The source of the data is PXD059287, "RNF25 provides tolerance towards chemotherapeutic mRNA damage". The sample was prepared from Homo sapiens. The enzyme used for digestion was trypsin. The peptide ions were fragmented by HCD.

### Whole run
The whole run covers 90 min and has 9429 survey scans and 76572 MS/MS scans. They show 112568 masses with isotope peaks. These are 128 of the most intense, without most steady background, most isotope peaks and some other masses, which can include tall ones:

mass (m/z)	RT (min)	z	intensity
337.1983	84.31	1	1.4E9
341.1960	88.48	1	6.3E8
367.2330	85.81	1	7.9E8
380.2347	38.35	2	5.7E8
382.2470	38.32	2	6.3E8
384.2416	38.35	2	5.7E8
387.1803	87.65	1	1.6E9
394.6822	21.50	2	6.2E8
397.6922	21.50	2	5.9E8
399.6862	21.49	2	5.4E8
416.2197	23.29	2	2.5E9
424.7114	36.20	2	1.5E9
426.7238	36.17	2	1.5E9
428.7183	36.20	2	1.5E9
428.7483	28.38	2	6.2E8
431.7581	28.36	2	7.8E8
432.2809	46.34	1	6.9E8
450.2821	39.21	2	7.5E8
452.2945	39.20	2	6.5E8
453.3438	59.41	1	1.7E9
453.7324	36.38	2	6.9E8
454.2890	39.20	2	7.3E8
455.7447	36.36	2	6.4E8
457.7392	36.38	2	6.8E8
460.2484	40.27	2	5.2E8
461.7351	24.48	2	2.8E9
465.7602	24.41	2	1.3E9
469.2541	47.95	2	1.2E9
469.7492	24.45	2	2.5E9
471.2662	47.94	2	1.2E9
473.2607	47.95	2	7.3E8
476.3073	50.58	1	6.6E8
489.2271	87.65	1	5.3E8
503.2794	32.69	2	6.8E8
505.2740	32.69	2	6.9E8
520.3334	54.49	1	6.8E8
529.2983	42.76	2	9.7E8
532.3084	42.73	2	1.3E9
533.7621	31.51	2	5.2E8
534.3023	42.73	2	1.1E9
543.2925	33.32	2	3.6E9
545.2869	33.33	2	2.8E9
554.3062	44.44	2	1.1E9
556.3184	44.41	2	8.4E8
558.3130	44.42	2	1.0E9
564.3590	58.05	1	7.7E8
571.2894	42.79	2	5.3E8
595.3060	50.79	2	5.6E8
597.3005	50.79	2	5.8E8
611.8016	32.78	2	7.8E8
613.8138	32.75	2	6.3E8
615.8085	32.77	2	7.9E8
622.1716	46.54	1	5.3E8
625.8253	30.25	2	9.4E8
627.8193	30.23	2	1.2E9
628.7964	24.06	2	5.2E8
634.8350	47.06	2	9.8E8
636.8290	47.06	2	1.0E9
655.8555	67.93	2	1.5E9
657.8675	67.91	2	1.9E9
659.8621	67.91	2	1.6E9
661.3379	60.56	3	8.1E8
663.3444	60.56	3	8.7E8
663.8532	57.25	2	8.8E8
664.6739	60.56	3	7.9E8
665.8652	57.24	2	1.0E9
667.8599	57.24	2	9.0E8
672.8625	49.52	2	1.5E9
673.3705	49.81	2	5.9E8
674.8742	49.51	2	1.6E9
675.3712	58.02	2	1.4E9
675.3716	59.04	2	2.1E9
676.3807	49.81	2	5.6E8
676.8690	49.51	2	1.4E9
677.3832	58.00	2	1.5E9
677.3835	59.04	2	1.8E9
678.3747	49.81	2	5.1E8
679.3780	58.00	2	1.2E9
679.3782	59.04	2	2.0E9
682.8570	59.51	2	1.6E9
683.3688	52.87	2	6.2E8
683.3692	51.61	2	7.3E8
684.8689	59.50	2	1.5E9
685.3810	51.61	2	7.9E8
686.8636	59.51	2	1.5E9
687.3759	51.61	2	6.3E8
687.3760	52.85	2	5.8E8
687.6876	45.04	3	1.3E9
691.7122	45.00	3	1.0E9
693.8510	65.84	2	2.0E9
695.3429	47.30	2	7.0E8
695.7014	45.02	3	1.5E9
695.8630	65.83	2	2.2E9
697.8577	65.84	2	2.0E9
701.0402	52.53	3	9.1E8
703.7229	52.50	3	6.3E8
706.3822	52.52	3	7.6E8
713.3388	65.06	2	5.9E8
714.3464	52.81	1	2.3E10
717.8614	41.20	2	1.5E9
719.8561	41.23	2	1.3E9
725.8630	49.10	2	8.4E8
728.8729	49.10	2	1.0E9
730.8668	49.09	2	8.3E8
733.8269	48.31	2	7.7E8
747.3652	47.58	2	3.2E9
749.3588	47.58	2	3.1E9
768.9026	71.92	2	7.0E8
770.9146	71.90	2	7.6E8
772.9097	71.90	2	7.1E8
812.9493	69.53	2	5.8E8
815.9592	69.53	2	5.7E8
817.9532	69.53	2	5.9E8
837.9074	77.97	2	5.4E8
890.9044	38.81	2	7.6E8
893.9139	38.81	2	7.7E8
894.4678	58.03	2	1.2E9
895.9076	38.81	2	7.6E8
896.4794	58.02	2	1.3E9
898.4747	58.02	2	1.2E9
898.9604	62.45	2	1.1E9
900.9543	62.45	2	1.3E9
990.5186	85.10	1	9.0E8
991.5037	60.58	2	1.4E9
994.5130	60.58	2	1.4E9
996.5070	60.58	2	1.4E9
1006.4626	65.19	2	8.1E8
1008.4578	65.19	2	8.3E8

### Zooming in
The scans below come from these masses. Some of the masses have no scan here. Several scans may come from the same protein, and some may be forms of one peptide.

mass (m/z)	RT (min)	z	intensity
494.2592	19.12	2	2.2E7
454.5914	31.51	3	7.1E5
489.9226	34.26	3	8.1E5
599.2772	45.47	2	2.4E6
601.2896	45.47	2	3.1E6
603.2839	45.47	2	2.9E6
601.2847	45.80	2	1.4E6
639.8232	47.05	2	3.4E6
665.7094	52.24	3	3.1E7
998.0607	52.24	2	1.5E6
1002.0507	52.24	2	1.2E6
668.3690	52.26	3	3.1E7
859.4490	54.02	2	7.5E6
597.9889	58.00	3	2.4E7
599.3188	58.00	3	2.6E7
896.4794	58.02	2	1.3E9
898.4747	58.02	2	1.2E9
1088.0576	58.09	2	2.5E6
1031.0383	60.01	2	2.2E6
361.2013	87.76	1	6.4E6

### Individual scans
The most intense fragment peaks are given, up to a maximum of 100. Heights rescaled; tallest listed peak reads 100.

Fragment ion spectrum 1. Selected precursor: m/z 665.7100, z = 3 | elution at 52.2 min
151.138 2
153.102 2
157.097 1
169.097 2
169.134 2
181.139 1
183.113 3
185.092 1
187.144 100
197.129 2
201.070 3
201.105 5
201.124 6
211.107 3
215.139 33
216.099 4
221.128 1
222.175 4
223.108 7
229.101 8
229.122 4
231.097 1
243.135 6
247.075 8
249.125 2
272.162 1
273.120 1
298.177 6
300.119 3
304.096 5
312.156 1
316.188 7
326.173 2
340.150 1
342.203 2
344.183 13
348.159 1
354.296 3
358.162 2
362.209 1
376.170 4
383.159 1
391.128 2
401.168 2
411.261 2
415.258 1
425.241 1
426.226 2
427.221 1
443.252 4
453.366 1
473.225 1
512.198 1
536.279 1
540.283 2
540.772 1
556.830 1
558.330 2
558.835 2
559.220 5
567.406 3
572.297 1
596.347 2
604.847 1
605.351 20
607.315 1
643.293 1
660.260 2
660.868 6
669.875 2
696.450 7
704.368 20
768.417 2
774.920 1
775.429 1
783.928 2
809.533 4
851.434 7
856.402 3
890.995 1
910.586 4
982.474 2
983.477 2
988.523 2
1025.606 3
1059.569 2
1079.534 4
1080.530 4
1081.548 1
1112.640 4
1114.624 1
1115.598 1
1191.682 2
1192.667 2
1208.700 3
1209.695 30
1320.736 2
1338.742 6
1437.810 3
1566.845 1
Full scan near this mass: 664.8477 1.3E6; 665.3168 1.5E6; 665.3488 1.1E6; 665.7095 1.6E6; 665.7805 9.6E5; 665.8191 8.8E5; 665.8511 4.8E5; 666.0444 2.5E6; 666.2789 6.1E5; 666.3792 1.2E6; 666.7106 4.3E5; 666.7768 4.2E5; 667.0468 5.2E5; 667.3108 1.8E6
Matched peaks: y1 (151.138) | internal PS-28 (157.097) | internal PS (185.092) | a2 (187.144) | b2-18 (197.129) | b2 (215.139) | y2 (222.175) | internal LE (243.135) | b3-18 (298.177) | internal PSD (300.119) | b3 (316.188) | internal VEP (326.173) | internal EVE-18 (340.150) | internal LEV (342.203) | internal TLE (344.183) | y3 (354.296) | internal EVE (358.162) | internal PSDT (401.168) | b4-18 (411.261) | internal TLEV (443.252) | y4 (453.366) | y10^2+ (556.830) | y5 (567.406) | y11-18^2+ (596.347) | y11^2+ (605.351) | internal PSDTIE (643.293) | y12-18^2+ (660.868) | y12^2+ (669.875) | y6 (696.450) | b7-18 (768.417) | y14-18^2+ (774.920) | y14-18^2+ iso1 (775.429) | y14^2+ (783.928) | y7 (809.533) | y16^2+ (890.995) | y8 (910.586) | y9 (1025.606) | y10 (1112.640) | y11-18 (1191.682) | y11-17 (1192.667) | y11 (1209.695) | y12-18 (1320.736) | y12 (1338.742) | y13 (1437.810) | y14 (1566.845)
Best hit: TITLEVEPSDTIENVK(+4.03)AK(+4.03)
Match confidence: near certain
Runners-up: n/a
Source protein: Ubiquitin-ribosomal protein eL40 fusion protein (UBA52, P62987) (or a close relative)

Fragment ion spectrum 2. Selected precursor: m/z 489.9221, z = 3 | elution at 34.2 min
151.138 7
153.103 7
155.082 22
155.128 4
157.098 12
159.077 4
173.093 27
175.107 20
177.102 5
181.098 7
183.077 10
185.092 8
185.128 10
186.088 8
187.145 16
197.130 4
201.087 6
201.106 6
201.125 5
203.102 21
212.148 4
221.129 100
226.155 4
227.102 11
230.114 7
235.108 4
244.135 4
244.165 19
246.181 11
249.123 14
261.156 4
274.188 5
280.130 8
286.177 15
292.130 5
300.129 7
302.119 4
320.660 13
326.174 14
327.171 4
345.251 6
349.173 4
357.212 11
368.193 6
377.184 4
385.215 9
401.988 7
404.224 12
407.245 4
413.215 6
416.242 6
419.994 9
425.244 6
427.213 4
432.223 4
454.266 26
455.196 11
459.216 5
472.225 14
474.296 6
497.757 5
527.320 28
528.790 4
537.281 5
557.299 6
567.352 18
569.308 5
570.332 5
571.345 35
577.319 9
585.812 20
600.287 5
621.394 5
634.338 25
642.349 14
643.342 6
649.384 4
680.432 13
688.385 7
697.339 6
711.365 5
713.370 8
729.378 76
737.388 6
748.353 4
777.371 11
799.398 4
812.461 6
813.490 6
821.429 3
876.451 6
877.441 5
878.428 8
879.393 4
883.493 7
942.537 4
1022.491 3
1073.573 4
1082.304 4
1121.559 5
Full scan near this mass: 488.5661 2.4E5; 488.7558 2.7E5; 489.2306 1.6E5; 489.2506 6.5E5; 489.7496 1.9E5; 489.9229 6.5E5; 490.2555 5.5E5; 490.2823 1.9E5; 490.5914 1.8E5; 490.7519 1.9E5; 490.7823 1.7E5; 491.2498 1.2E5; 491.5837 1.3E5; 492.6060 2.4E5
Matched peaks: a2 (173.093) | b2-18 (183.077) | b2 (201.087) | y2 (246.181) | b3-18 (280.130) | y5^2+ (286.177) | y3 (345.251) | b4-18 (377.184) | y6^2+ (407.245) | y4 (474.296) | y8^2+ (537.281) | y5 (571.345) | y9^2+ (585.812) | y10^2+ (634.338) | y6 (813.490) | b7-18 (879.393) | y7 (942.537) | y8 (1073.573)
Best hit: EAPPMEK(+114.04)PEVVK
Match confidence: near certain
Runners-up: n/a
Source protein: Small ribosomal subunit protein uS19 (RPS15, P62841)

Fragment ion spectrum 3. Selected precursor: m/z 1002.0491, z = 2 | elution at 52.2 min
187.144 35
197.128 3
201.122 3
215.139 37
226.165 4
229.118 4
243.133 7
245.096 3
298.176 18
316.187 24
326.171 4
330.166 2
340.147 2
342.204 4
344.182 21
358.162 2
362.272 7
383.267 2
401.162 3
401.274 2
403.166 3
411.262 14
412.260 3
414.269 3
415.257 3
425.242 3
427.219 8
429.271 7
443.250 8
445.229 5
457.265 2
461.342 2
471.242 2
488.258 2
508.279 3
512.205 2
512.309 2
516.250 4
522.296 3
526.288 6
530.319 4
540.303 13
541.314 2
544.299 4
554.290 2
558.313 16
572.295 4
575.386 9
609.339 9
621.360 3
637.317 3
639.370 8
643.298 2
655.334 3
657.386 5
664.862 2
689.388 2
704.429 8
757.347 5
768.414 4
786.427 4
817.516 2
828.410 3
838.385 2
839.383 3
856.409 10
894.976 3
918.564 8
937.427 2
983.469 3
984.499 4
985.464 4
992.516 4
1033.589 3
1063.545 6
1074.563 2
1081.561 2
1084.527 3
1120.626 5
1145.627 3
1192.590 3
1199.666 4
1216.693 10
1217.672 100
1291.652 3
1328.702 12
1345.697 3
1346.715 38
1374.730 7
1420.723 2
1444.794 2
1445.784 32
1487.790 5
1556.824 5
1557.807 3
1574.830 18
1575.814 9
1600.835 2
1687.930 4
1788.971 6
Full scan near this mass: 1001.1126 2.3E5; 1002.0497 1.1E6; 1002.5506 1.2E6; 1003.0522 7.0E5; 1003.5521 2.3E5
Relative to scan 1, this peptide measures about 7.98 Da heavier. The peaks in common include that scan's b2 and b3. Moved by the same mass: scan 1's y3 to 362.272, y4 to 461.342, y5 to 575.386, y6 to 704.429, y7 to 817.516.
Matched peaks: a2 (187.144) | b2-18 (197.128) | internal EV-28 (201.122) | b2 (215.139) | y2 (226.165) | internal EV (229.118) | internal LE (243.133) | b3-18 (298.176) | b3 (316.187) | internal VEP (326.171) | internal DTI (330.166) | internal LEV (342.204) | internal TLE (344.182) | internal EVE (358.162) | y3 (362.272) | a4 (401.274) | b4-18 (411.262) | b4 (429.271) | internal TLEV (443.250) | internal ITLE (457.265) | y4 (461.342) | internal LEVE (471.242) | a5 (530.319) | b5-18 (540.303) | b5 (558.313) | y5 (575.386) | y11^2+ (609.339) | b6-18 (639.370) | internal PSDTIE (643.298) | b6 (657.386) | y12-18^2+ (664.862) | y6 (704.429) | b7-18 (768.414) | b7 (786.427) | y7 (817.516) | y16^2+ (894.976) | y8 (918.564) | y9 (1033.589) | y10 (1120.626) | y11-18 (1199.666) | y11 (1217.672) | y12-18 (1328.702) | y12 (1346.715) | y13 (1445.784) | y14-18 (1556.824) | y14-17 (1557.807) | y14 (1574.830) | y16 (1788.971)
Best hit: TITLEVEPSDTIENVK(+8.01)AK(+8.01)
Match confidence: near certain
Runners-up: n/a
Source protein: Ubiquitin-ribosomal protein eL40 fusion protein (UBA52, P62987) (or a close relative)

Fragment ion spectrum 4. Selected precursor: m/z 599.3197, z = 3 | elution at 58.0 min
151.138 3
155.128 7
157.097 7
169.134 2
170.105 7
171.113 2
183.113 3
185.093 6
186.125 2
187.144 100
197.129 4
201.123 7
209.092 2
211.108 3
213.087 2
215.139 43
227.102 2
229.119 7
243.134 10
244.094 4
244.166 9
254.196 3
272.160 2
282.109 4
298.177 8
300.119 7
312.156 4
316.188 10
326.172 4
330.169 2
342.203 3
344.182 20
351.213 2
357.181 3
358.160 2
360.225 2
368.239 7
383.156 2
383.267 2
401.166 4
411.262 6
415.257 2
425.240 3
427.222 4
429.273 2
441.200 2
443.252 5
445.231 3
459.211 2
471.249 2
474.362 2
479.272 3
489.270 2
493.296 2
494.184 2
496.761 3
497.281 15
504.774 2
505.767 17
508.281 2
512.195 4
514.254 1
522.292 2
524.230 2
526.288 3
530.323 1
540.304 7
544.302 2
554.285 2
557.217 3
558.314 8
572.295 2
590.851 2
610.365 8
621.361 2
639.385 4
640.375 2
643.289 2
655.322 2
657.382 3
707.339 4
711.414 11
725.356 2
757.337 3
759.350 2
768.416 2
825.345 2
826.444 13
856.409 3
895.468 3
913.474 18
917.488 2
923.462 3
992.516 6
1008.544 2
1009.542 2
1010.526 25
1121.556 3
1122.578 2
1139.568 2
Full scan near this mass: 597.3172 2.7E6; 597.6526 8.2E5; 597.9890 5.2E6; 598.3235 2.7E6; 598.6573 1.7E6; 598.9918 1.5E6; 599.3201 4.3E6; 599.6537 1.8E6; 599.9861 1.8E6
Relative to scan 3, the neutral mass is about 207.15 Da lighter. Recurring here: scan 3's b2, b3, b4, b5 and b6. Shifted by that mass: that scan's y3 to 155.128 (y1 here), y4 to 254.196 (y2 here), y5 to 368.239 (y3 here), y6 to 497.281 (y4 here), y7 to 610.365 (y5 here).
Matched peaks: y1 (155.128) | internal PS-28 (157.097) | internal PS (185.093) | a2 (187.144) | b2-18 (197.129) | internal EV-28 (201.123) | internal EP-18 (209.092) | internal EV-18 (211.108) | b2 (215.139) | internal EP (227.102) | internal EV (229.119) | internal LE (243.134) | internal EN (244.094) | y2 (254.196) | internal PSD-18 (282.109) | b3-18 (298.177) | internal PSD (300.119) | internal DTI-18 (312.156) | b3 (316.188) | internal VEP (326.172) | internal DTI (330.169) | internal LEV (342.203) | internal TLE (344.182) | y3-17 (351.213) | internal EVE (358.160) | y3 (368.239) | internal PSDT (401.166) | b4-18 (411.262) | b4 (429.273) | internal TLEV (443.252) | internal DTIE (459.211) | internal LEVE (471.249) | y4-18 (479.272) | y9-18^2+ (496.761) | y4 (497.281) | y9^2+ (505.767) | internal PSDTI (514.254) | a5 (530.323) | b5-18 (540.304) | b5 (558.314) | y5 (610.365) | b6 (657.382) | y6 (711.414) | b7-18 (768.416) | y7 (826.444) | y8-18 (895.468) | y8 (913.474) | y9-18 (992.516) | y9 (1010.526) | y10-18 (1121.556) | y10 (1139.568)
Best hit: TITLEVEPSDTIENVK(+8.01)
Match confidence: near certain
Runners-up: n/a
Source protein: Ubiquitin-ribosomal protein eL40 fusion protein (UBA52, P62987) (or a close relative)

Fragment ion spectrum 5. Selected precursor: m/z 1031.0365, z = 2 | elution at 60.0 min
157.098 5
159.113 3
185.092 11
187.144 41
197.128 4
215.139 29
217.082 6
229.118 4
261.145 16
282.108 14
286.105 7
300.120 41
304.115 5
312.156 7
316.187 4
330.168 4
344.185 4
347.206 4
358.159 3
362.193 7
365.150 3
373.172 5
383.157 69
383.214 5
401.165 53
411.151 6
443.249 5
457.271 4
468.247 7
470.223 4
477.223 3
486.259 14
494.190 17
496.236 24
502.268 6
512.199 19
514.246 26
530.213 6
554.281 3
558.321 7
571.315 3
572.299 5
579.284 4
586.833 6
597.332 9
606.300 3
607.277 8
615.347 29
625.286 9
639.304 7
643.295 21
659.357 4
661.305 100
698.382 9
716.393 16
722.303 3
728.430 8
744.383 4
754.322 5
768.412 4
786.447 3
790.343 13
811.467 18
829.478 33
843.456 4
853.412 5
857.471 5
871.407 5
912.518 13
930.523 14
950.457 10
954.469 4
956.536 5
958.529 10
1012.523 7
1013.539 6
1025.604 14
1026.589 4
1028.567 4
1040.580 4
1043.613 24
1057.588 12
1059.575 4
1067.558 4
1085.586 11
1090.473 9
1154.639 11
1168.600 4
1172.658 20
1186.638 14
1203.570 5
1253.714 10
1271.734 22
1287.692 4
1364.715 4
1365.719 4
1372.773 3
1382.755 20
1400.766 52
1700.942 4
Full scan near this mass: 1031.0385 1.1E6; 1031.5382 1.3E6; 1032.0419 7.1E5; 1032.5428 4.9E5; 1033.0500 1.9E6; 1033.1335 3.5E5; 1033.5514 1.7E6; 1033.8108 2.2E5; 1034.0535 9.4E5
Matched peaks: internal PS-28 (157.098) | internal PS (185.092) | a2 (187.144) | b2-18 (197.128) | b2 (215.139) | internal DT (217.082) | internal EV (229.118) | y2 (261.145) | internal PSD-18 (282.108) | internal SDT-18 (286.105) | internal PSD (300.120) | internal SDT (304.115) | internal DTI-18 (312.156) | b3 (316.187) | internal DTI (330.168) | y3-18 (344.185) | internal EVE (358.159) | y3 (362.193) | internal PSDT (401.165) | internal TLEV (443.249) | y4 (477.223) | internal K(+114.04)TIT (558.321) | b10^2+ (586.833) | b5-18 (597.332) | b5 (615.347) | y6-18 (643.295) | y6 (661.305) | b6-18 (698.382) | b6 (716.393) | y7 (790.343) | b7-18 (811.467) | b7 (829.478) | y8-18 (871.407) | b8-18 (912.518) | b8 (930.523) | b9-18 (1025.604) | b9-17 (1026.589) | b9 (1043.613) | b10-18 (1154.639) | b10 (1172.658) | b11-18 (1253.714) | b11 (1271.734) | a12 (1372.773) | b12-18 (1382.755) | b12 (1400.766)
Best hit: TLTGK(+114.04)TITLEVEPSDTIE
Match confidence: near certain
Runners-up: n/a
Source protein: Ubiquitin-ribosomal protein eL40 fusion protein (UBA52, P62987) (or a close relative)

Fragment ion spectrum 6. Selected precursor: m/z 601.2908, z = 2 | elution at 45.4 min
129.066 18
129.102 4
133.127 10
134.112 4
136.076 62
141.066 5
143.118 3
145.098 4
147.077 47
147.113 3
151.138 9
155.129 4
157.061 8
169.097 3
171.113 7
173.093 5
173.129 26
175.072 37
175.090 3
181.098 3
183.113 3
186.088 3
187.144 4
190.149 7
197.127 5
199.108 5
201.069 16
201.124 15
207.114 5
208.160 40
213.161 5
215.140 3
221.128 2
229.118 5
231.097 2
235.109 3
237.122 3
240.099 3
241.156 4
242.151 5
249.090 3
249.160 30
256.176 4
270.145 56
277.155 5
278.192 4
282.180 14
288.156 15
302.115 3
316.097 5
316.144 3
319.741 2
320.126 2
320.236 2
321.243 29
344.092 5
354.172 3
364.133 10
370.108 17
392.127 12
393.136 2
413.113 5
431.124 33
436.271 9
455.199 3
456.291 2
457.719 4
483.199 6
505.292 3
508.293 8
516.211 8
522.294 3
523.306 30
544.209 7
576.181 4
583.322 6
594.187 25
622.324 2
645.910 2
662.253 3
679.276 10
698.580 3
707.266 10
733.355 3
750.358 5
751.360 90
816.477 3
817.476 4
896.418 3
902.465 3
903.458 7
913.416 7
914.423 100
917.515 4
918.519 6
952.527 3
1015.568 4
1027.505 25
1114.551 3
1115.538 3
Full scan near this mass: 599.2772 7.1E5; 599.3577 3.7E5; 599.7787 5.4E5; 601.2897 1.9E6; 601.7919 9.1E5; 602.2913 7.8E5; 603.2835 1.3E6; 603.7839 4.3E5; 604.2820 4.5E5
Matched peaks: y1-18 (133.127) | y1-17 (134.112) | imm(Y) (136.076) | internal IG-28 (143.118) | a2 (147.077) | y1 (151.138) | b2-18 (157.061) | internal IG (171.113) | internal SL-28 (173.129) | b2 (175.072) | internal SL-18 (183.113) | y2-18 (190.149) | internal SL (201.124) | y2 (208.160) | internal DI (229.118) | internal LY-28 (249.160) | b3-18 (270.145) | internal LY (277.155) | b3 (288.156) | internal C[+125.0477]S (316.097) | y3 (321.243) | internal YC[+125.0477]-28 (364.133) | internal YC[+125.0477] (392.127) | internal C[+125.0477]SD-18 (413.113) | internal C[+125.0477]SD (431.124) | y4 (436.271) | y7^2+ (457.719) | y5-18 (505.292) | y5 (523.306) | internal C[+125.0477]SDI (544.209) | internal YC[+125.0477]SD (594.187) | b5 (679.276) | y6-18 (733.355) | y6 (751.360) | y7-18 (896.418) | y7 (914.423) | y8 (1027.505)
Best hit: SSLYC[+125.0477]SDIGK[+4.0251]
Match confidence: very likely
Runners-up: n/a
Source protein: 2-oxoadipate dehydrogenase complex component E1 (DHTKD1, Q96HY7)

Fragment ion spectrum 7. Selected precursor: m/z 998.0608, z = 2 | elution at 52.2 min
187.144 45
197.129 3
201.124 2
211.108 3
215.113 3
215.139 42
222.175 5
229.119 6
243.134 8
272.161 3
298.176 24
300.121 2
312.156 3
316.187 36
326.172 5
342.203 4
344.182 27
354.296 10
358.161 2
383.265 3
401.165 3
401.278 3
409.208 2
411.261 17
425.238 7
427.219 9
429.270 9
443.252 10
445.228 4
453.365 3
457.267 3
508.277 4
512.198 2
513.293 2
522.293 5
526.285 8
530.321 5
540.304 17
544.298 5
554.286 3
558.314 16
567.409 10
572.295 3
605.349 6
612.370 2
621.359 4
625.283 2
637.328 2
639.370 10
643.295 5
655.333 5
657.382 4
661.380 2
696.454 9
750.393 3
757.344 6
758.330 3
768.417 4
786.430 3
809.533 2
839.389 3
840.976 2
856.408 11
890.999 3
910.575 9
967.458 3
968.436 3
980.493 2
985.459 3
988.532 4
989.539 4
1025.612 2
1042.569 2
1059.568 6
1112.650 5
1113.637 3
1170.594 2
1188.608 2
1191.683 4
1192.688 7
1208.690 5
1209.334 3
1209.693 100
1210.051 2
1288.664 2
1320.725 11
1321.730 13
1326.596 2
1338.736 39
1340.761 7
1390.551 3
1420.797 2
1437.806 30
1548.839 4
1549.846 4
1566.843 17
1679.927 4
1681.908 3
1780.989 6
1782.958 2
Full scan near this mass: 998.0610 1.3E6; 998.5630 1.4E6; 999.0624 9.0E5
The same neutral mass as scan 1, at another charge and at about the same time. The peaks in common include scan 1's y9, y10, y11, y11^2+, y12, y13, y14 and y16^2+.
Matched peaks: a2 (187.144) | b2-18 (197.129) | internal EV-28 (201.124) | internal EV-18 (211.108) | b2 (215.139) | y2 (222.175) | internal EV (229.119) | internal LE (243.134) | b3-18 (298.176) | internal PSD (300.121) | b3 (316.187) | internal VEP (326.172) | internal LEV (342.203) | internal TLE (344.182) | y3 (354.296) | internal EVE (358.161) | internal PSDT (401.165) | a4 (401.278) | b4-18 (411.261) | b4 (429.270) | internal TLEV (443.252) | y4 (453.365) | internal ITLE (457.267) | a5 (530.321) | b5-18 (540.304) | b5 (558.314) | y5 (567.409) | y11^2+ (605.349) | b6-18 (639.370) | internal PSDTIE (643.295) | b6 (657.382) | y6 (696.454) | b7-18 (768.417) | b7 (786.430) | y7 (809.533) | y16^2+ (890.999) | y8 (910.575) | parent-17^2+ (989.539) | y9 (1025.612) | y10 (1112.650) | y11-18 (1191.683) | y11 (1209.693) | y12-18 (1320.725) | y12-17 (1321.730) | y12 (1338.736) | y13-17 (1420.797) | y13 (1437.806) | y14-18 (1548.839) | y14-18 iso1 (1549.846) | y14 (1566.843) | y15 (1679.927) | y16 (1780.989)
Best hit: TITLEVEPSDTIENVK(+4.03)AK(+4.03)
Match confidence: near certain
Runners-up: n/a
Source protein: Ubiquitin-ribosomal protein eL40 fusion protein (UBA52, P62987) (or a close relative)

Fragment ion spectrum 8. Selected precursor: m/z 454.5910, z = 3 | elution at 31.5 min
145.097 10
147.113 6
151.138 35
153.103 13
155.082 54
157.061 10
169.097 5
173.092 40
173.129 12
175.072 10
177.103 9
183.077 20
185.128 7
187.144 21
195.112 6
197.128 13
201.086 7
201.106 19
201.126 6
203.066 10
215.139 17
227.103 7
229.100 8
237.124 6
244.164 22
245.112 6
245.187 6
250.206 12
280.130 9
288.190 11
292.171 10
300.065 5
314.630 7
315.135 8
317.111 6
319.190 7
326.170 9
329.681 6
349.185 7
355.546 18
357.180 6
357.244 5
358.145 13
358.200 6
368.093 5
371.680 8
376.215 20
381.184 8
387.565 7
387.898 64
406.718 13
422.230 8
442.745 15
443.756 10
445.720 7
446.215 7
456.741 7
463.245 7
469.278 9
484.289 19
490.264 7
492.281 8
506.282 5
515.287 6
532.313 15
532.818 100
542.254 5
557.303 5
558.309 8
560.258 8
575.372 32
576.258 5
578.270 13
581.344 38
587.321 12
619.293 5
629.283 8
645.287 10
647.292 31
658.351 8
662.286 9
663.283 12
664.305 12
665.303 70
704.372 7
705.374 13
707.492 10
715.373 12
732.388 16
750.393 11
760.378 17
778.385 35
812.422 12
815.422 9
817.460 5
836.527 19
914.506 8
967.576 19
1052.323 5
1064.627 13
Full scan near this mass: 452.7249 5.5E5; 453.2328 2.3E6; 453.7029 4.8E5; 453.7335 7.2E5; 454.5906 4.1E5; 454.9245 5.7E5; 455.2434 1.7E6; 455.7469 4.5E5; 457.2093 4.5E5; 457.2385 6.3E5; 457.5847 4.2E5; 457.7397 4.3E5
Compared with scan 2, this peptide measures about 105.99 Da lighter. The peaks in common include that scan's b2. Moved by the same mass, divided by the ion's charge: scan 2's y6 to 707.492, y7 to 836.527, y8 to 967.576, y8^2+ to 484.289, y9^2+ to 532.818.
Matched peaks: y1 (151.138) | a2 (173.092) | b2-18 (183.077) | b2 (201.086) | y2 (250.206) | b3-18 (280.130) | y5^2+ (288.190) | internal PEV (326.170) | y9^3+ (355.546) | internal PME (358.145) | y10^3+ (387.898) | y8^2+ (484.289) | internal PMEK(+4.03) (490.264) | y9^2+ (532.818) | y5 (575.372) | y10^2+ (581.344) | internal PPMEK(+4.03) (587.321) | y6 (707.492) | y7 (836.527) | y8 (967.576) | y9 (1064.627)
Best hit: EAPPMEK(+4.03)PEVVK(+4.03)
Match confidence: near certain
Runners-up: n/a
Source protein: Small ribosomal subunit protein uS19 (RPS15, P62841)

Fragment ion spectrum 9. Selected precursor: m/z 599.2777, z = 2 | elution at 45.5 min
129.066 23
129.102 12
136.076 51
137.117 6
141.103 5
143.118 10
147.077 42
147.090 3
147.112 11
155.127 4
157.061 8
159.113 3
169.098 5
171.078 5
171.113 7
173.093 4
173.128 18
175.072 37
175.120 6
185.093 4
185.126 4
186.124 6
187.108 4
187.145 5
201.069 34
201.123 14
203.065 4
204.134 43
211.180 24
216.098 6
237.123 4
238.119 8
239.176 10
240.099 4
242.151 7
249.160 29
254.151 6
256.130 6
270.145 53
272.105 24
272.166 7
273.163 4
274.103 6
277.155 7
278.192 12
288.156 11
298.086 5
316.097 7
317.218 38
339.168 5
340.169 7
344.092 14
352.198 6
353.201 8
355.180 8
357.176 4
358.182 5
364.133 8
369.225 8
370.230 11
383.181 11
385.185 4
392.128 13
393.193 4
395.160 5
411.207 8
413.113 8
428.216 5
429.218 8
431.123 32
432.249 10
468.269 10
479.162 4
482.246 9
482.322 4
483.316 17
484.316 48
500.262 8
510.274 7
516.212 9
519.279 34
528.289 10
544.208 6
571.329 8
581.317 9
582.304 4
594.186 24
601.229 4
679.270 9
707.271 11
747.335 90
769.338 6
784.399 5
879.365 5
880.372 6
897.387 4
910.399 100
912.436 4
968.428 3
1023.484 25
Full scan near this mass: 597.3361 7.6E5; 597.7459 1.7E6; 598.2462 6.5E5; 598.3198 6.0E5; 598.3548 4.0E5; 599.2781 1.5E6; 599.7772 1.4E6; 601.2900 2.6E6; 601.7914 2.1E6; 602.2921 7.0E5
Relative to scan 6, the neutral mass is about 4.03 Da lighter. Shared peaks include scan 6's b2, b3 and b5. Moved by the same mass: scan 6's y1 to 147.112, y2 to 204.134, y3 to 317.218, y4 to 432.249, y5 to 519.279.
Matched peaks: y1-18 (129.102) | imm(Y) (136.076) | internal IG-28 (143.118) | a2 (147.077) | y1 (147.112) | b2-18 (157.061) | internal IG (171.113) | internal SL-28 (173.128) | b2 (175.072) | y2-18 (186.124) | y2-17 (187.108) | internal SL (201.123) | internal SD (203.065) | y2 (204.134) | internal LY-28 (249.160) | b3-18 (270.145) | internal LY (277.155) | b3 (288.156) | internal C[+125.0477]S-18 (298.086) | internal C[+125.0477]S (316.097) | y3 (317.218) | internal YC[+125.0477]-28 (364.133) | internal YC[+125.0477] (392.128) | internal C[+125.0477]SD-18 (413.113) | internal C[+125.0477]SD (431.123) | y4 (432.249) | internal YC[+125.0477]S (479.162) | y5 (519.279) | internal C[+125.0477]SDI (544.208) | internal YC[+125.0477]SD (594.186) | b5 (679.270) | y6 (747.335) | y7 (910.399) | y8 (1023.484)
Best hit: SSLYC[+125.0477]SDIGK
Match confidence: very likely
Runners-up: n/a
Source protein: 2-oxoadipate dehydrogenase complex component E1 (DHTKD1, Q96HY7)

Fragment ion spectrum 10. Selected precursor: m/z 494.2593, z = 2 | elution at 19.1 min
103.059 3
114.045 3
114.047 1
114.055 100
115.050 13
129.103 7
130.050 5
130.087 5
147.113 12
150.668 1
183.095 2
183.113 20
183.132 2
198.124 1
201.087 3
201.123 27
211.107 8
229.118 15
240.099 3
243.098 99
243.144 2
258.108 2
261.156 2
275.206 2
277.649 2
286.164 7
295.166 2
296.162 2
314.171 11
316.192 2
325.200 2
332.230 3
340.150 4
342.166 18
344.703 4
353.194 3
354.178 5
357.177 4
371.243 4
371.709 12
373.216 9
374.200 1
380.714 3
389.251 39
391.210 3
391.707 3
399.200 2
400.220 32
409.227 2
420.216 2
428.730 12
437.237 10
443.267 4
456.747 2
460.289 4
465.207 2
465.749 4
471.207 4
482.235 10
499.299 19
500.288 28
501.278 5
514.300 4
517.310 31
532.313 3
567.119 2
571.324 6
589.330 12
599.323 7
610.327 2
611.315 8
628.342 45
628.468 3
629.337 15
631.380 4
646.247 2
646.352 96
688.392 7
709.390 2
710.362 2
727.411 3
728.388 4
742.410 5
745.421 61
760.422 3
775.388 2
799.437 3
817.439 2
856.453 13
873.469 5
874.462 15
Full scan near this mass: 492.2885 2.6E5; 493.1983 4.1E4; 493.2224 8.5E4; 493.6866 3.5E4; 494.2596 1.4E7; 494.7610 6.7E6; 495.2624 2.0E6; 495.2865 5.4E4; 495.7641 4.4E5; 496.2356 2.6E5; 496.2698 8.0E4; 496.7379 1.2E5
Matched peaks: b1 (114.055) | y1-18 (129.103) | y1-17 (130.087) | y1 (147.113) | internal EV-28 (201.123) | internal EV-18 (211.107) | internal EV (229.118) | internal EQ-18 (240.099) | b2 (243.098) | internal EQ (258.108) | a3 (314.171) | b3 (342.166) | internal VEQ (357.177) | y2-18 (371.243) | y5^2+ (373.216) | y2 (389.251) | y6-18^2+ (428.730) | b4 (471.207) | y3-18 (499.299) | y3-17 (500.288) | y3 (517.310) | y4-18 (628.342) | y4 (646.352) | y5-18 (727.411) | y5-17 (728.388) | y5 (745.421) | y6-18 (856.453) | y6 (874.462)
Best hit: (+42.01)-AEVEQK(+114.04)K
Match confidence: near certain
Runners-up: n/a
Source protein: Small ribosomal subunit protein uS19 (RPS15, P62841)

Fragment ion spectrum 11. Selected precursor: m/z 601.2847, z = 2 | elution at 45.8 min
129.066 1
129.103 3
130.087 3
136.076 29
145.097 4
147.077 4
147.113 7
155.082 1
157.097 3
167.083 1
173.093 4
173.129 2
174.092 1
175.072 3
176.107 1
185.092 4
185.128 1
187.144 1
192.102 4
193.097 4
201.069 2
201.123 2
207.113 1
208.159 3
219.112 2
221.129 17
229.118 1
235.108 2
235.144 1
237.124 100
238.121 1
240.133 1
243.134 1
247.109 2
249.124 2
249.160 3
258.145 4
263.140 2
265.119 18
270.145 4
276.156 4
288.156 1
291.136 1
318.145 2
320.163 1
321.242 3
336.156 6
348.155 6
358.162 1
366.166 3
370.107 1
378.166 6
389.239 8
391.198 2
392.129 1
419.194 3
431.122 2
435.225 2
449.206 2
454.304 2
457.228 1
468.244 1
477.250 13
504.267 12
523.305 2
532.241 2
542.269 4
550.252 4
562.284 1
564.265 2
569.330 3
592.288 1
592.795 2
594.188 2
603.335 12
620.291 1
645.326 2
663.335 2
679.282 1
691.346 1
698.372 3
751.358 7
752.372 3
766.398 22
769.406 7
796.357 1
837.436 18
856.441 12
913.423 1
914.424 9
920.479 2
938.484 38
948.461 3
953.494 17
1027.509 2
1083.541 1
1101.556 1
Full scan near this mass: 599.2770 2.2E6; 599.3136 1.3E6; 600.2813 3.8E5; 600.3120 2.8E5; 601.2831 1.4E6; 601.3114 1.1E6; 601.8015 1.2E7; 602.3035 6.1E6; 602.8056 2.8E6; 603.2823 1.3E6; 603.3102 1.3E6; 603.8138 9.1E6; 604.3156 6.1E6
Matched peaks: imm(Y) (136.076) | a2 (147.077) | b2 (175.072) | y2 (208.159) | b3-18 (270.145) | b3 (288.156) | y3 (321.242) | y7-17^2+ (449.206) | y5 (523.305) | parent-18^2+ (592.288) | b5 (679.282) | y6 (751.358) | y7 (914.424) | y8 (1027.509)
Best hit: SSLYC[+125.0477]SDIGK[+4.0251]
Match confidence: toss-up
Runners-up: n/a
Source protein: 2-oxoadipate dehydrogenase complex component E1 (DHTKD1, Q96HY7), if the peptide is right

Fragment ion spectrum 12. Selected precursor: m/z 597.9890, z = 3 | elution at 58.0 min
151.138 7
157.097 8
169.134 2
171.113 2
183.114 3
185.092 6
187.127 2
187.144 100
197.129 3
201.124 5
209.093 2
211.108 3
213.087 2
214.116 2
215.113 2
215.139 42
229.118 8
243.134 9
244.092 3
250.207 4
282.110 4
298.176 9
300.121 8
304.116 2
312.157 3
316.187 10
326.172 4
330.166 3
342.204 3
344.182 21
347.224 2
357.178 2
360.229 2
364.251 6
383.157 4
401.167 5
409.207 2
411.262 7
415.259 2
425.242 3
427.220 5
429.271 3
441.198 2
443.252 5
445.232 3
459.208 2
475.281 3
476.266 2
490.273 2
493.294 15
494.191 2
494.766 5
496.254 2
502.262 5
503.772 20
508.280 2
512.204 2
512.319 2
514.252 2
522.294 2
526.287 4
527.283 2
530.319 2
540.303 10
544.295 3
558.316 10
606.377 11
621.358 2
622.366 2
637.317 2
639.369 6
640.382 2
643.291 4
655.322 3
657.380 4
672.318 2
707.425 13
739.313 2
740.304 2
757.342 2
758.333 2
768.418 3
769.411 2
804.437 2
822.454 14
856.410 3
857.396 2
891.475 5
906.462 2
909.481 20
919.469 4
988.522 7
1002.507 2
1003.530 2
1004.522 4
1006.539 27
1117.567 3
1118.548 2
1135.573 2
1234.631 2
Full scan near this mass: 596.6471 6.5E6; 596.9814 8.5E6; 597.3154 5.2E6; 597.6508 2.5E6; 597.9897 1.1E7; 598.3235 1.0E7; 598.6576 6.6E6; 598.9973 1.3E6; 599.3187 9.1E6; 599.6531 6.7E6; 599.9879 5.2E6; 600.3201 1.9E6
Against scan 7, the neutral mass is about 203.16 Da lighter. Recurring here: scan 7's b2, b3, b4, b5 and b6. Shifted by that mass: scan 7's y3 to 151.138 (y1 here), y4 to 250.207 (y2 here), y5 to 364.251 (y3 here), y6 to 493.294 (y4 here), y7 to 606.377 (y5 here).
Matched peaks: y1 (151.138) | internal PS-28 (157.097) | internal PS (185.092) | a2 (187.144) | b2-18 (197.129) | internal EV-28 (201.124) | internal EV-18 (211.108) | b2 (215.139) | internal EV (229.118) | internal LE (243.134) | internal EN (244.092) | y2 (250.207) | internal PSD-18 (282.110) | b3-18 (298.176) | internal PSD (300.121) | internal SDT (304.116) | internal DTI-18 (312.157) | b3 (316.187) | internal VEP (326.172) | internal DTI (330.166) | internal LEV (342.204) | internal TLE (344.182) | y3-17 (347.224) | internal IEN (357.178) | y3 (364.251) | internal PSDT (401.167) | b4-18 (411.262) | b4 (429.271) | internal TLEV (443.252) | internal DTIE (459.208) | y4-18 (475.281) | y4-17 (476.266) | y4 (493.294) | y9-18^2+ (494.766) | y9^2+ (503.772) | internal PSDTI (514.252) | a5 (530.319) | b5-18 (540.303) | b5 (558.316) | y5 (606.377) | b6-18 (639.369) | internal PSDTIE (643.291) | b6 (657.380) | y6 (707.425) | b7-18 (768.418) | y7-18 (804.437) | y7 (822.454) | y8-18 (891.475) | y8 (909.481) | y9-18 (988.522) | y9 (1006.539) | y10-18 (1117.567) | y10-17 (1118.548) | y10 (1135.573)
Best hit: TITLEVEPSDTIENVK(+4.03)
Match confidence: near certain
Runners-up: n/a
Source protein: Ubiquitin-ribosomal protein eL40 fusion protein (UBA52, P62987) (or a close relative)

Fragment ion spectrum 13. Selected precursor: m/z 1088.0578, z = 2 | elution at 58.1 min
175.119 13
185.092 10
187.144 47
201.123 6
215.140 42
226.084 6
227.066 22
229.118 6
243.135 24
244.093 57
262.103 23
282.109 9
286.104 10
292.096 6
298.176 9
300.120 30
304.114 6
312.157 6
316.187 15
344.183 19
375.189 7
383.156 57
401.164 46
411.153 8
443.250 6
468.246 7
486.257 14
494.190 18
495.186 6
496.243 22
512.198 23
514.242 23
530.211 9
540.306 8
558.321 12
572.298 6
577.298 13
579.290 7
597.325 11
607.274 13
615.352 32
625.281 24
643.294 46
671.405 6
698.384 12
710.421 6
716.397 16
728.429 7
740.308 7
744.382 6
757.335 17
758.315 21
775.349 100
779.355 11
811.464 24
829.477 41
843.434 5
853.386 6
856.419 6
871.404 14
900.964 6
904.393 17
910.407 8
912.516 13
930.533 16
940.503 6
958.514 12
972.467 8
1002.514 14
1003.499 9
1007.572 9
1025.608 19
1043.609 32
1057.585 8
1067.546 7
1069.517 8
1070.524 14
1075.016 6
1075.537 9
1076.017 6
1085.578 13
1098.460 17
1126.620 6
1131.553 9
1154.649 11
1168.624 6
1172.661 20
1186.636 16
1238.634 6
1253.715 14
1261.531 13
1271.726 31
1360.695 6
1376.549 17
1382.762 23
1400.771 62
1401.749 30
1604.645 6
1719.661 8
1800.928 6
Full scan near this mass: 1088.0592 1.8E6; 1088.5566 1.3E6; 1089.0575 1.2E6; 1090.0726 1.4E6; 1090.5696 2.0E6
Against scan 5, this peptide measures about 114.04 Da heavier. Recurring here: scan 5's b5, b6, b7, b8, b9, b10, b11 and b12. Moved by the same mass: scan 5's y2 to 375.189 (y3 here), y6 to 775.349 (y7 here), y7 to 904.393 (y8 here).
Matched peaks: internal PS (185.092) | a2 (187.144) | internal EV-28 (201.123) | b2 (215.140) | internal EV (229.118) | internal LE (243.135) | y2-18 (244.093) | y2 (262.103) | internal PSD-18 (282.109) | internal SDT-18 (286.104) | b3-18 (298.176) | internal PSD (300.120) | internal SDT (304.114) | b3 (316.187) | internal TLE (344.183) | y3 (375.189) | internal TLEV (443.250) | b5 (615.352) | internal PSDTIE (643.294) | b6-18 (698.384) | b6 (716.397) | y7-18 (757.335) | y7-17 (758.315) | y7 (775.349) | b7-18 (811.464) | b7 (829.477) | b16^2+ (900.964) | y8 (904.393) | b8-18 (912.516) | b8 (930.533) | y17-17^2+ (972.467) | b9-18 (1025.608) | b9 (1043.609) | b10-18 (1154.649) | b10 (1172.661) | b11-18 (1253.715) | b11 (1271.726) | b12-18 (1382.762) | b12 (1400.771) | b16 (1800.928)
Best hit: TLTGK(+114.04)TITLEVEPSDTIEN
Match confidence: near certain
Runners-up: n/a
Source protein: Ubiquitin-ribosomal protein eL40 fusion protein (UBA52, P62987) (or a close relative)

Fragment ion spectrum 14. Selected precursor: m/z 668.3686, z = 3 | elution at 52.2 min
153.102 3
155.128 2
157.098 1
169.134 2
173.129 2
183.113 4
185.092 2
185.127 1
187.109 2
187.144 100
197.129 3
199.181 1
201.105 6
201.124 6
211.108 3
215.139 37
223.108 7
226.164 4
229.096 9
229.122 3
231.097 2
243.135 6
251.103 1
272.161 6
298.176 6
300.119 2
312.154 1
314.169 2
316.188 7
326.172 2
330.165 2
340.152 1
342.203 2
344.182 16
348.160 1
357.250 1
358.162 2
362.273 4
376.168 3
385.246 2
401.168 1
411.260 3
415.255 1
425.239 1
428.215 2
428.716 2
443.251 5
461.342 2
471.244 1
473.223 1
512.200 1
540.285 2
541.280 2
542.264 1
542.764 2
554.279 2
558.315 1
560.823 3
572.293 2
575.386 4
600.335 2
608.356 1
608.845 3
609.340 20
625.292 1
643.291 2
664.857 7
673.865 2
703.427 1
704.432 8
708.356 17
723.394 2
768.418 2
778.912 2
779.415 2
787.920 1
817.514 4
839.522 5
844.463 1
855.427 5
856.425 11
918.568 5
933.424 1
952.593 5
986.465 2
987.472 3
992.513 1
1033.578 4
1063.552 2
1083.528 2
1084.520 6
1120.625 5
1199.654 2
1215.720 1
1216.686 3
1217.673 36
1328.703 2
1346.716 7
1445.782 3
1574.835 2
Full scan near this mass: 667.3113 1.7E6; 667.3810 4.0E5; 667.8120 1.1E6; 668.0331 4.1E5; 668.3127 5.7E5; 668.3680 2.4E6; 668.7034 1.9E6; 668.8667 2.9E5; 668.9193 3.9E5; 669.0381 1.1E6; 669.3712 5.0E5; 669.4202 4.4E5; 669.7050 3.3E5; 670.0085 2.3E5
The same neutral mass as scan 3, at another charge and at about the same time. Shared peaks include that scan's y8, y9, y10, y11, y11^2+, y12, y13 and y14.
Matched peaks: y1 (155.128) | internal PS-28 (157.098) | y3-17^2+ (173.129) | internal PS (185.092) | a2 (187.144) | b2-18 (197.129) | b2 (215.139) | y2 (226.164) | internal LE (243.135) | b3-18 (298.176) | internal PSD (300.119) | internal DTI-18 (312.154) | b3 (316.188) | internal VEP (326.172) | internal DTI (330.165) | internal EVE-18 (340.152) | internal LEV (342.203) | internal TLE (344.182) | internal EVE (358.162) | y3 (362.273) | internal PSDT (401.168) | b4-18 (411.260) | internal TLEV (443.251) | y4 (461.342) | internal LEVE (471.244) | b5 (558.315) | y10^2+ (560.823) | y5 (575.386) | y11-18^2+ (600.335) | y11^2+ (609.340) | internal PSDTIE (643.291) | y12-18^2+ (664.857) | y12^2+ (673.865) | y6 (704.432) | y13^2+ (723.394) | b7-18 (768.418) | y14-18^2+ (778.912) | y14-17^2+ (779.415) | y14^2+ (787.920) | y7 (817.514) | y15^2+ (844.463) | y8 (918.568) | y9 (1033.578) | y10 (1120.625) | y11-18 (1199.654) | y11 (1217.673) | y12-18 (1328.703) | y12 (1346.716) | y13 (1445.782) | y14 (1574.835)
Best hit: TITLEVEPSDTIENVK(+8.01)AK(+8.01)
Match confidence: near certain
Runners-up: n/a
Source protein: Ubiquitin-ribosomal protein eL40 fusion protein (UBA52, P62987) (or a close relative)

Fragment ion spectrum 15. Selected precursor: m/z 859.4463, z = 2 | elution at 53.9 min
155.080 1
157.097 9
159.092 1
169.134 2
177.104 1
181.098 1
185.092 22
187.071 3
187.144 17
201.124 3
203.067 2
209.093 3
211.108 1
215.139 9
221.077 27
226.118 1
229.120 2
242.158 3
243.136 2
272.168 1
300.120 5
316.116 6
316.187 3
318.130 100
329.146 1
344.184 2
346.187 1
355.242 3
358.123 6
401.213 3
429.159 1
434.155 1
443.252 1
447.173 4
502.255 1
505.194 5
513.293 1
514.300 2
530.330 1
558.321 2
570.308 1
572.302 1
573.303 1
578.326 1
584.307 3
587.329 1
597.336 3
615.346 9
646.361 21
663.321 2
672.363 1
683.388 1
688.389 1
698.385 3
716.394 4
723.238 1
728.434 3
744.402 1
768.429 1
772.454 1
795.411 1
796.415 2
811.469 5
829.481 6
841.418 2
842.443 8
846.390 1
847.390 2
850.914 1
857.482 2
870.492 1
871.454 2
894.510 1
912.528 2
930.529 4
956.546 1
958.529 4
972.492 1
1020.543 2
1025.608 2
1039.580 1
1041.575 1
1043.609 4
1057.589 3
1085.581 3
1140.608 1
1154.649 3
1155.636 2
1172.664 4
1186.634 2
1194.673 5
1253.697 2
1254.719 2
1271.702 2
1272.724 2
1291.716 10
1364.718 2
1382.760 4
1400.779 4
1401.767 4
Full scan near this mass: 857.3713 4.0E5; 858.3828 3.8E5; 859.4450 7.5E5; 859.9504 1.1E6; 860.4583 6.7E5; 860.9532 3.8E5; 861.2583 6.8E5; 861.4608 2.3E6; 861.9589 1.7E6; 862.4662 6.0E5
Against scan 5, the neutral mass is about 343.18 Da lighter. Shared peaks include that scan's b3, b5, b6, b7, b8, b9, b10 and b12. Shifted by that mass: scan 5's y6 to 318.130 (y3 here), y7 to 447.173 (y4 here).
Matched peaks: internal PS-28 (157.097) | internal PS (185.092) | a2 (187.144) | internal EV-28 (201.124) | y2-18 (203.067) | internal EV-18 (211.108) | b2 (215.139) | y2 (221.077) | internal EV (229.120) | internal LE (243.136) | y3-18 (300.120) | b3 (316.187) | y3 (318.130) | internal TLE (344.184) | internal TGK(+114.04) (401.213) | y4-18 (429.159) | internal TLEV (443.252) | y4 (447.173) | internal LTGK(+114.04) (514.300) | internal K(+114.04)TIT (558.321) | b5-18 (597.336) | b5 (615.346) | b6-18 (698.385) | b6 (716.394) | b7-18 (811.469) | b7 (829.481) | b8-18 (912.528) | b8 (930.529) | b9-18 (1025.608) | b9 (1043.609) | b10-18 (1154.649) | b10-17 (1155.636) | b10 (1172.664) | b11-18 (1253.697) | b12-18 (1382.760) | b12 (1400.779)
Best hit: TLTGK(+114.04)TITLEVEPSD
Match confidence: near certain
Runners-up: n/a
Source protein: Ubiquitin-ribosomal protein eL40 fusion protein (UBA52, P62987) (or a close relative)

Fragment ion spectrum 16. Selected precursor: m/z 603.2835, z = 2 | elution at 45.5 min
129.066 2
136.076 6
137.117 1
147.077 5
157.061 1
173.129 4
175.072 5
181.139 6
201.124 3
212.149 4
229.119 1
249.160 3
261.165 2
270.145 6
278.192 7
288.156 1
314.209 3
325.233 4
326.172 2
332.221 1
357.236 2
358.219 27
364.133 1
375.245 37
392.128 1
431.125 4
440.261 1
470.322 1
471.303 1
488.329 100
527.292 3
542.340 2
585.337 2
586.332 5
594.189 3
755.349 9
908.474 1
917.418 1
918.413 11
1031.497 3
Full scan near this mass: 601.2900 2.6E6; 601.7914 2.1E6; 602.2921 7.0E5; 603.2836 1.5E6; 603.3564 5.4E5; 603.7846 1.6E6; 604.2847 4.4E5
Relative to scan 9, the neutral mass is about 8.01 Da heavier. Recurring here: scan 9's b2 and b3. Moved by the same mass: scan 9's y2 to 212.149, y3 to 325.233, y4 to 440.261, y5 to 527.292, y6 to 755.349.
Matched peaks: imm(Y) (136.076) | y1-18 (137.117) | a2 (147.077) | b2-18 (157.061) | b2 (175.072) | y2 (212.149) | b3-18 (270.145) | b3 (288.156) | y3 (325.233) | internal C[+125.0477]SD (431.125) | y4 (440.261) | y5 (527.292) | internal YC[+125.0477]SD (594.189) | y6 (755.349) | y7 (918.413) | y8 (1031.497)
Best hit: SSLYC[+125.0477]SDIGK[+8.0142]
Match confidence: very likely
Runners-up: n/a
Source protein: 2-oxoadipate dehydrogenase complex component E1 (DHTKD1, Q96HY7)

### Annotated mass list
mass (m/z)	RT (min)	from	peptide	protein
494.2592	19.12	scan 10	(+42.01)-AEVEQK(+114.04)K	RPS15
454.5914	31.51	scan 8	EAPPMEK(+4.03)PEVVK(+4.03)	RPS15
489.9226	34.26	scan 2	EAPPMEK(+114.04)PEVVK	RPS15
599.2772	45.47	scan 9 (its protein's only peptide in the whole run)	SSLYC[+125.0477]SDIGK	DHTKD1 (rests on one peptide)
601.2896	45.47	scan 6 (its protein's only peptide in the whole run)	SSLYC[+125.0477]SDIGK[+4.0251]	DHTKD1 (rests on one peptide)
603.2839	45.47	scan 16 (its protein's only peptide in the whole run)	SSLYC[+125.0477]SDIGK[+8.0142]	DHTKD1 (rests on one peptide)
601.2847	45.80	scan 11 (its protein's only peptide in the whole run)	SSLYC[+125.0477]SDIGK[+4.0251] (only a guess)	DHTKD1, if the peptide is right (rests on one peptide)
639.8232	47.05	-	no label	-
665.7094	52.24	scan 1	TITLEVEPSDTIENVK(+4.03)AK(+4.03)	UBA52 (or a close relative)
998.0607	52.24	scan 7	TITLEVEPSDTIENVK(+4.03)AK(+4.03)	UBA52 (or a close relative)
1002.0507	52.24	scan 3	TITLEVEPSDTIENVK(+8.01)AK(+8.01)	UBA52 (or a close relative)
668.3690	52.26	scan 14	TITLEVEPSDTIENVK(+8.01)AK(+8.01)	UBA52 (or a close relative)
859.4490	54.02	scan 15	TLTGK(+114.04)TITLEVEPSD	UBA52 (or a close relative)
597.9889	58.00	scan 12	TITLEVEPSDTIENVK(+4.03)	UBA52 (or a close relative)
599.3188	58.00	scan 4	TITLEVEPSDTIENVK(+8.01)	UBA52 (or a close relative)
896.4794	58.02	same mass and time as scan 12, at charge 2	TITLEVEPSDTIENVK(+4.03)	UBA52 (or a close relative)
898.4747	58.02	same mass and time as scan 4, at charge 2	TITLEVEPSDTIENVK(+8.01)	UBA52 (or a close relative)
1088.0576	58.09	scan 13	TLTGK(+114.04)TITLEVEPSDTIEN	UBA52 (or a close relative)
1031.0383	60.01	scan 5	TLTGK(+114.04)TITLEVEPSDTIE	UBA52 (or a close relative)
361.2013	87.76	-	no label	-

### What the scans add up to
- Scans 1, 3, 4, 5, 7, 12, 13, 14 and 15: 5 peptides of Ubiquitin-ribosomal protein eL40 fusion protein (UBA52, P62987). These scans cover residues 7-29 of its 128 residues. Each could also come from a close relative.
- Scans 2, 8 and 10: 2 peptides of Small ribosomal subunit protein uS19 (RPS15, P62841). These scans cover residues 2-8 and 66-77 of its 145 residues.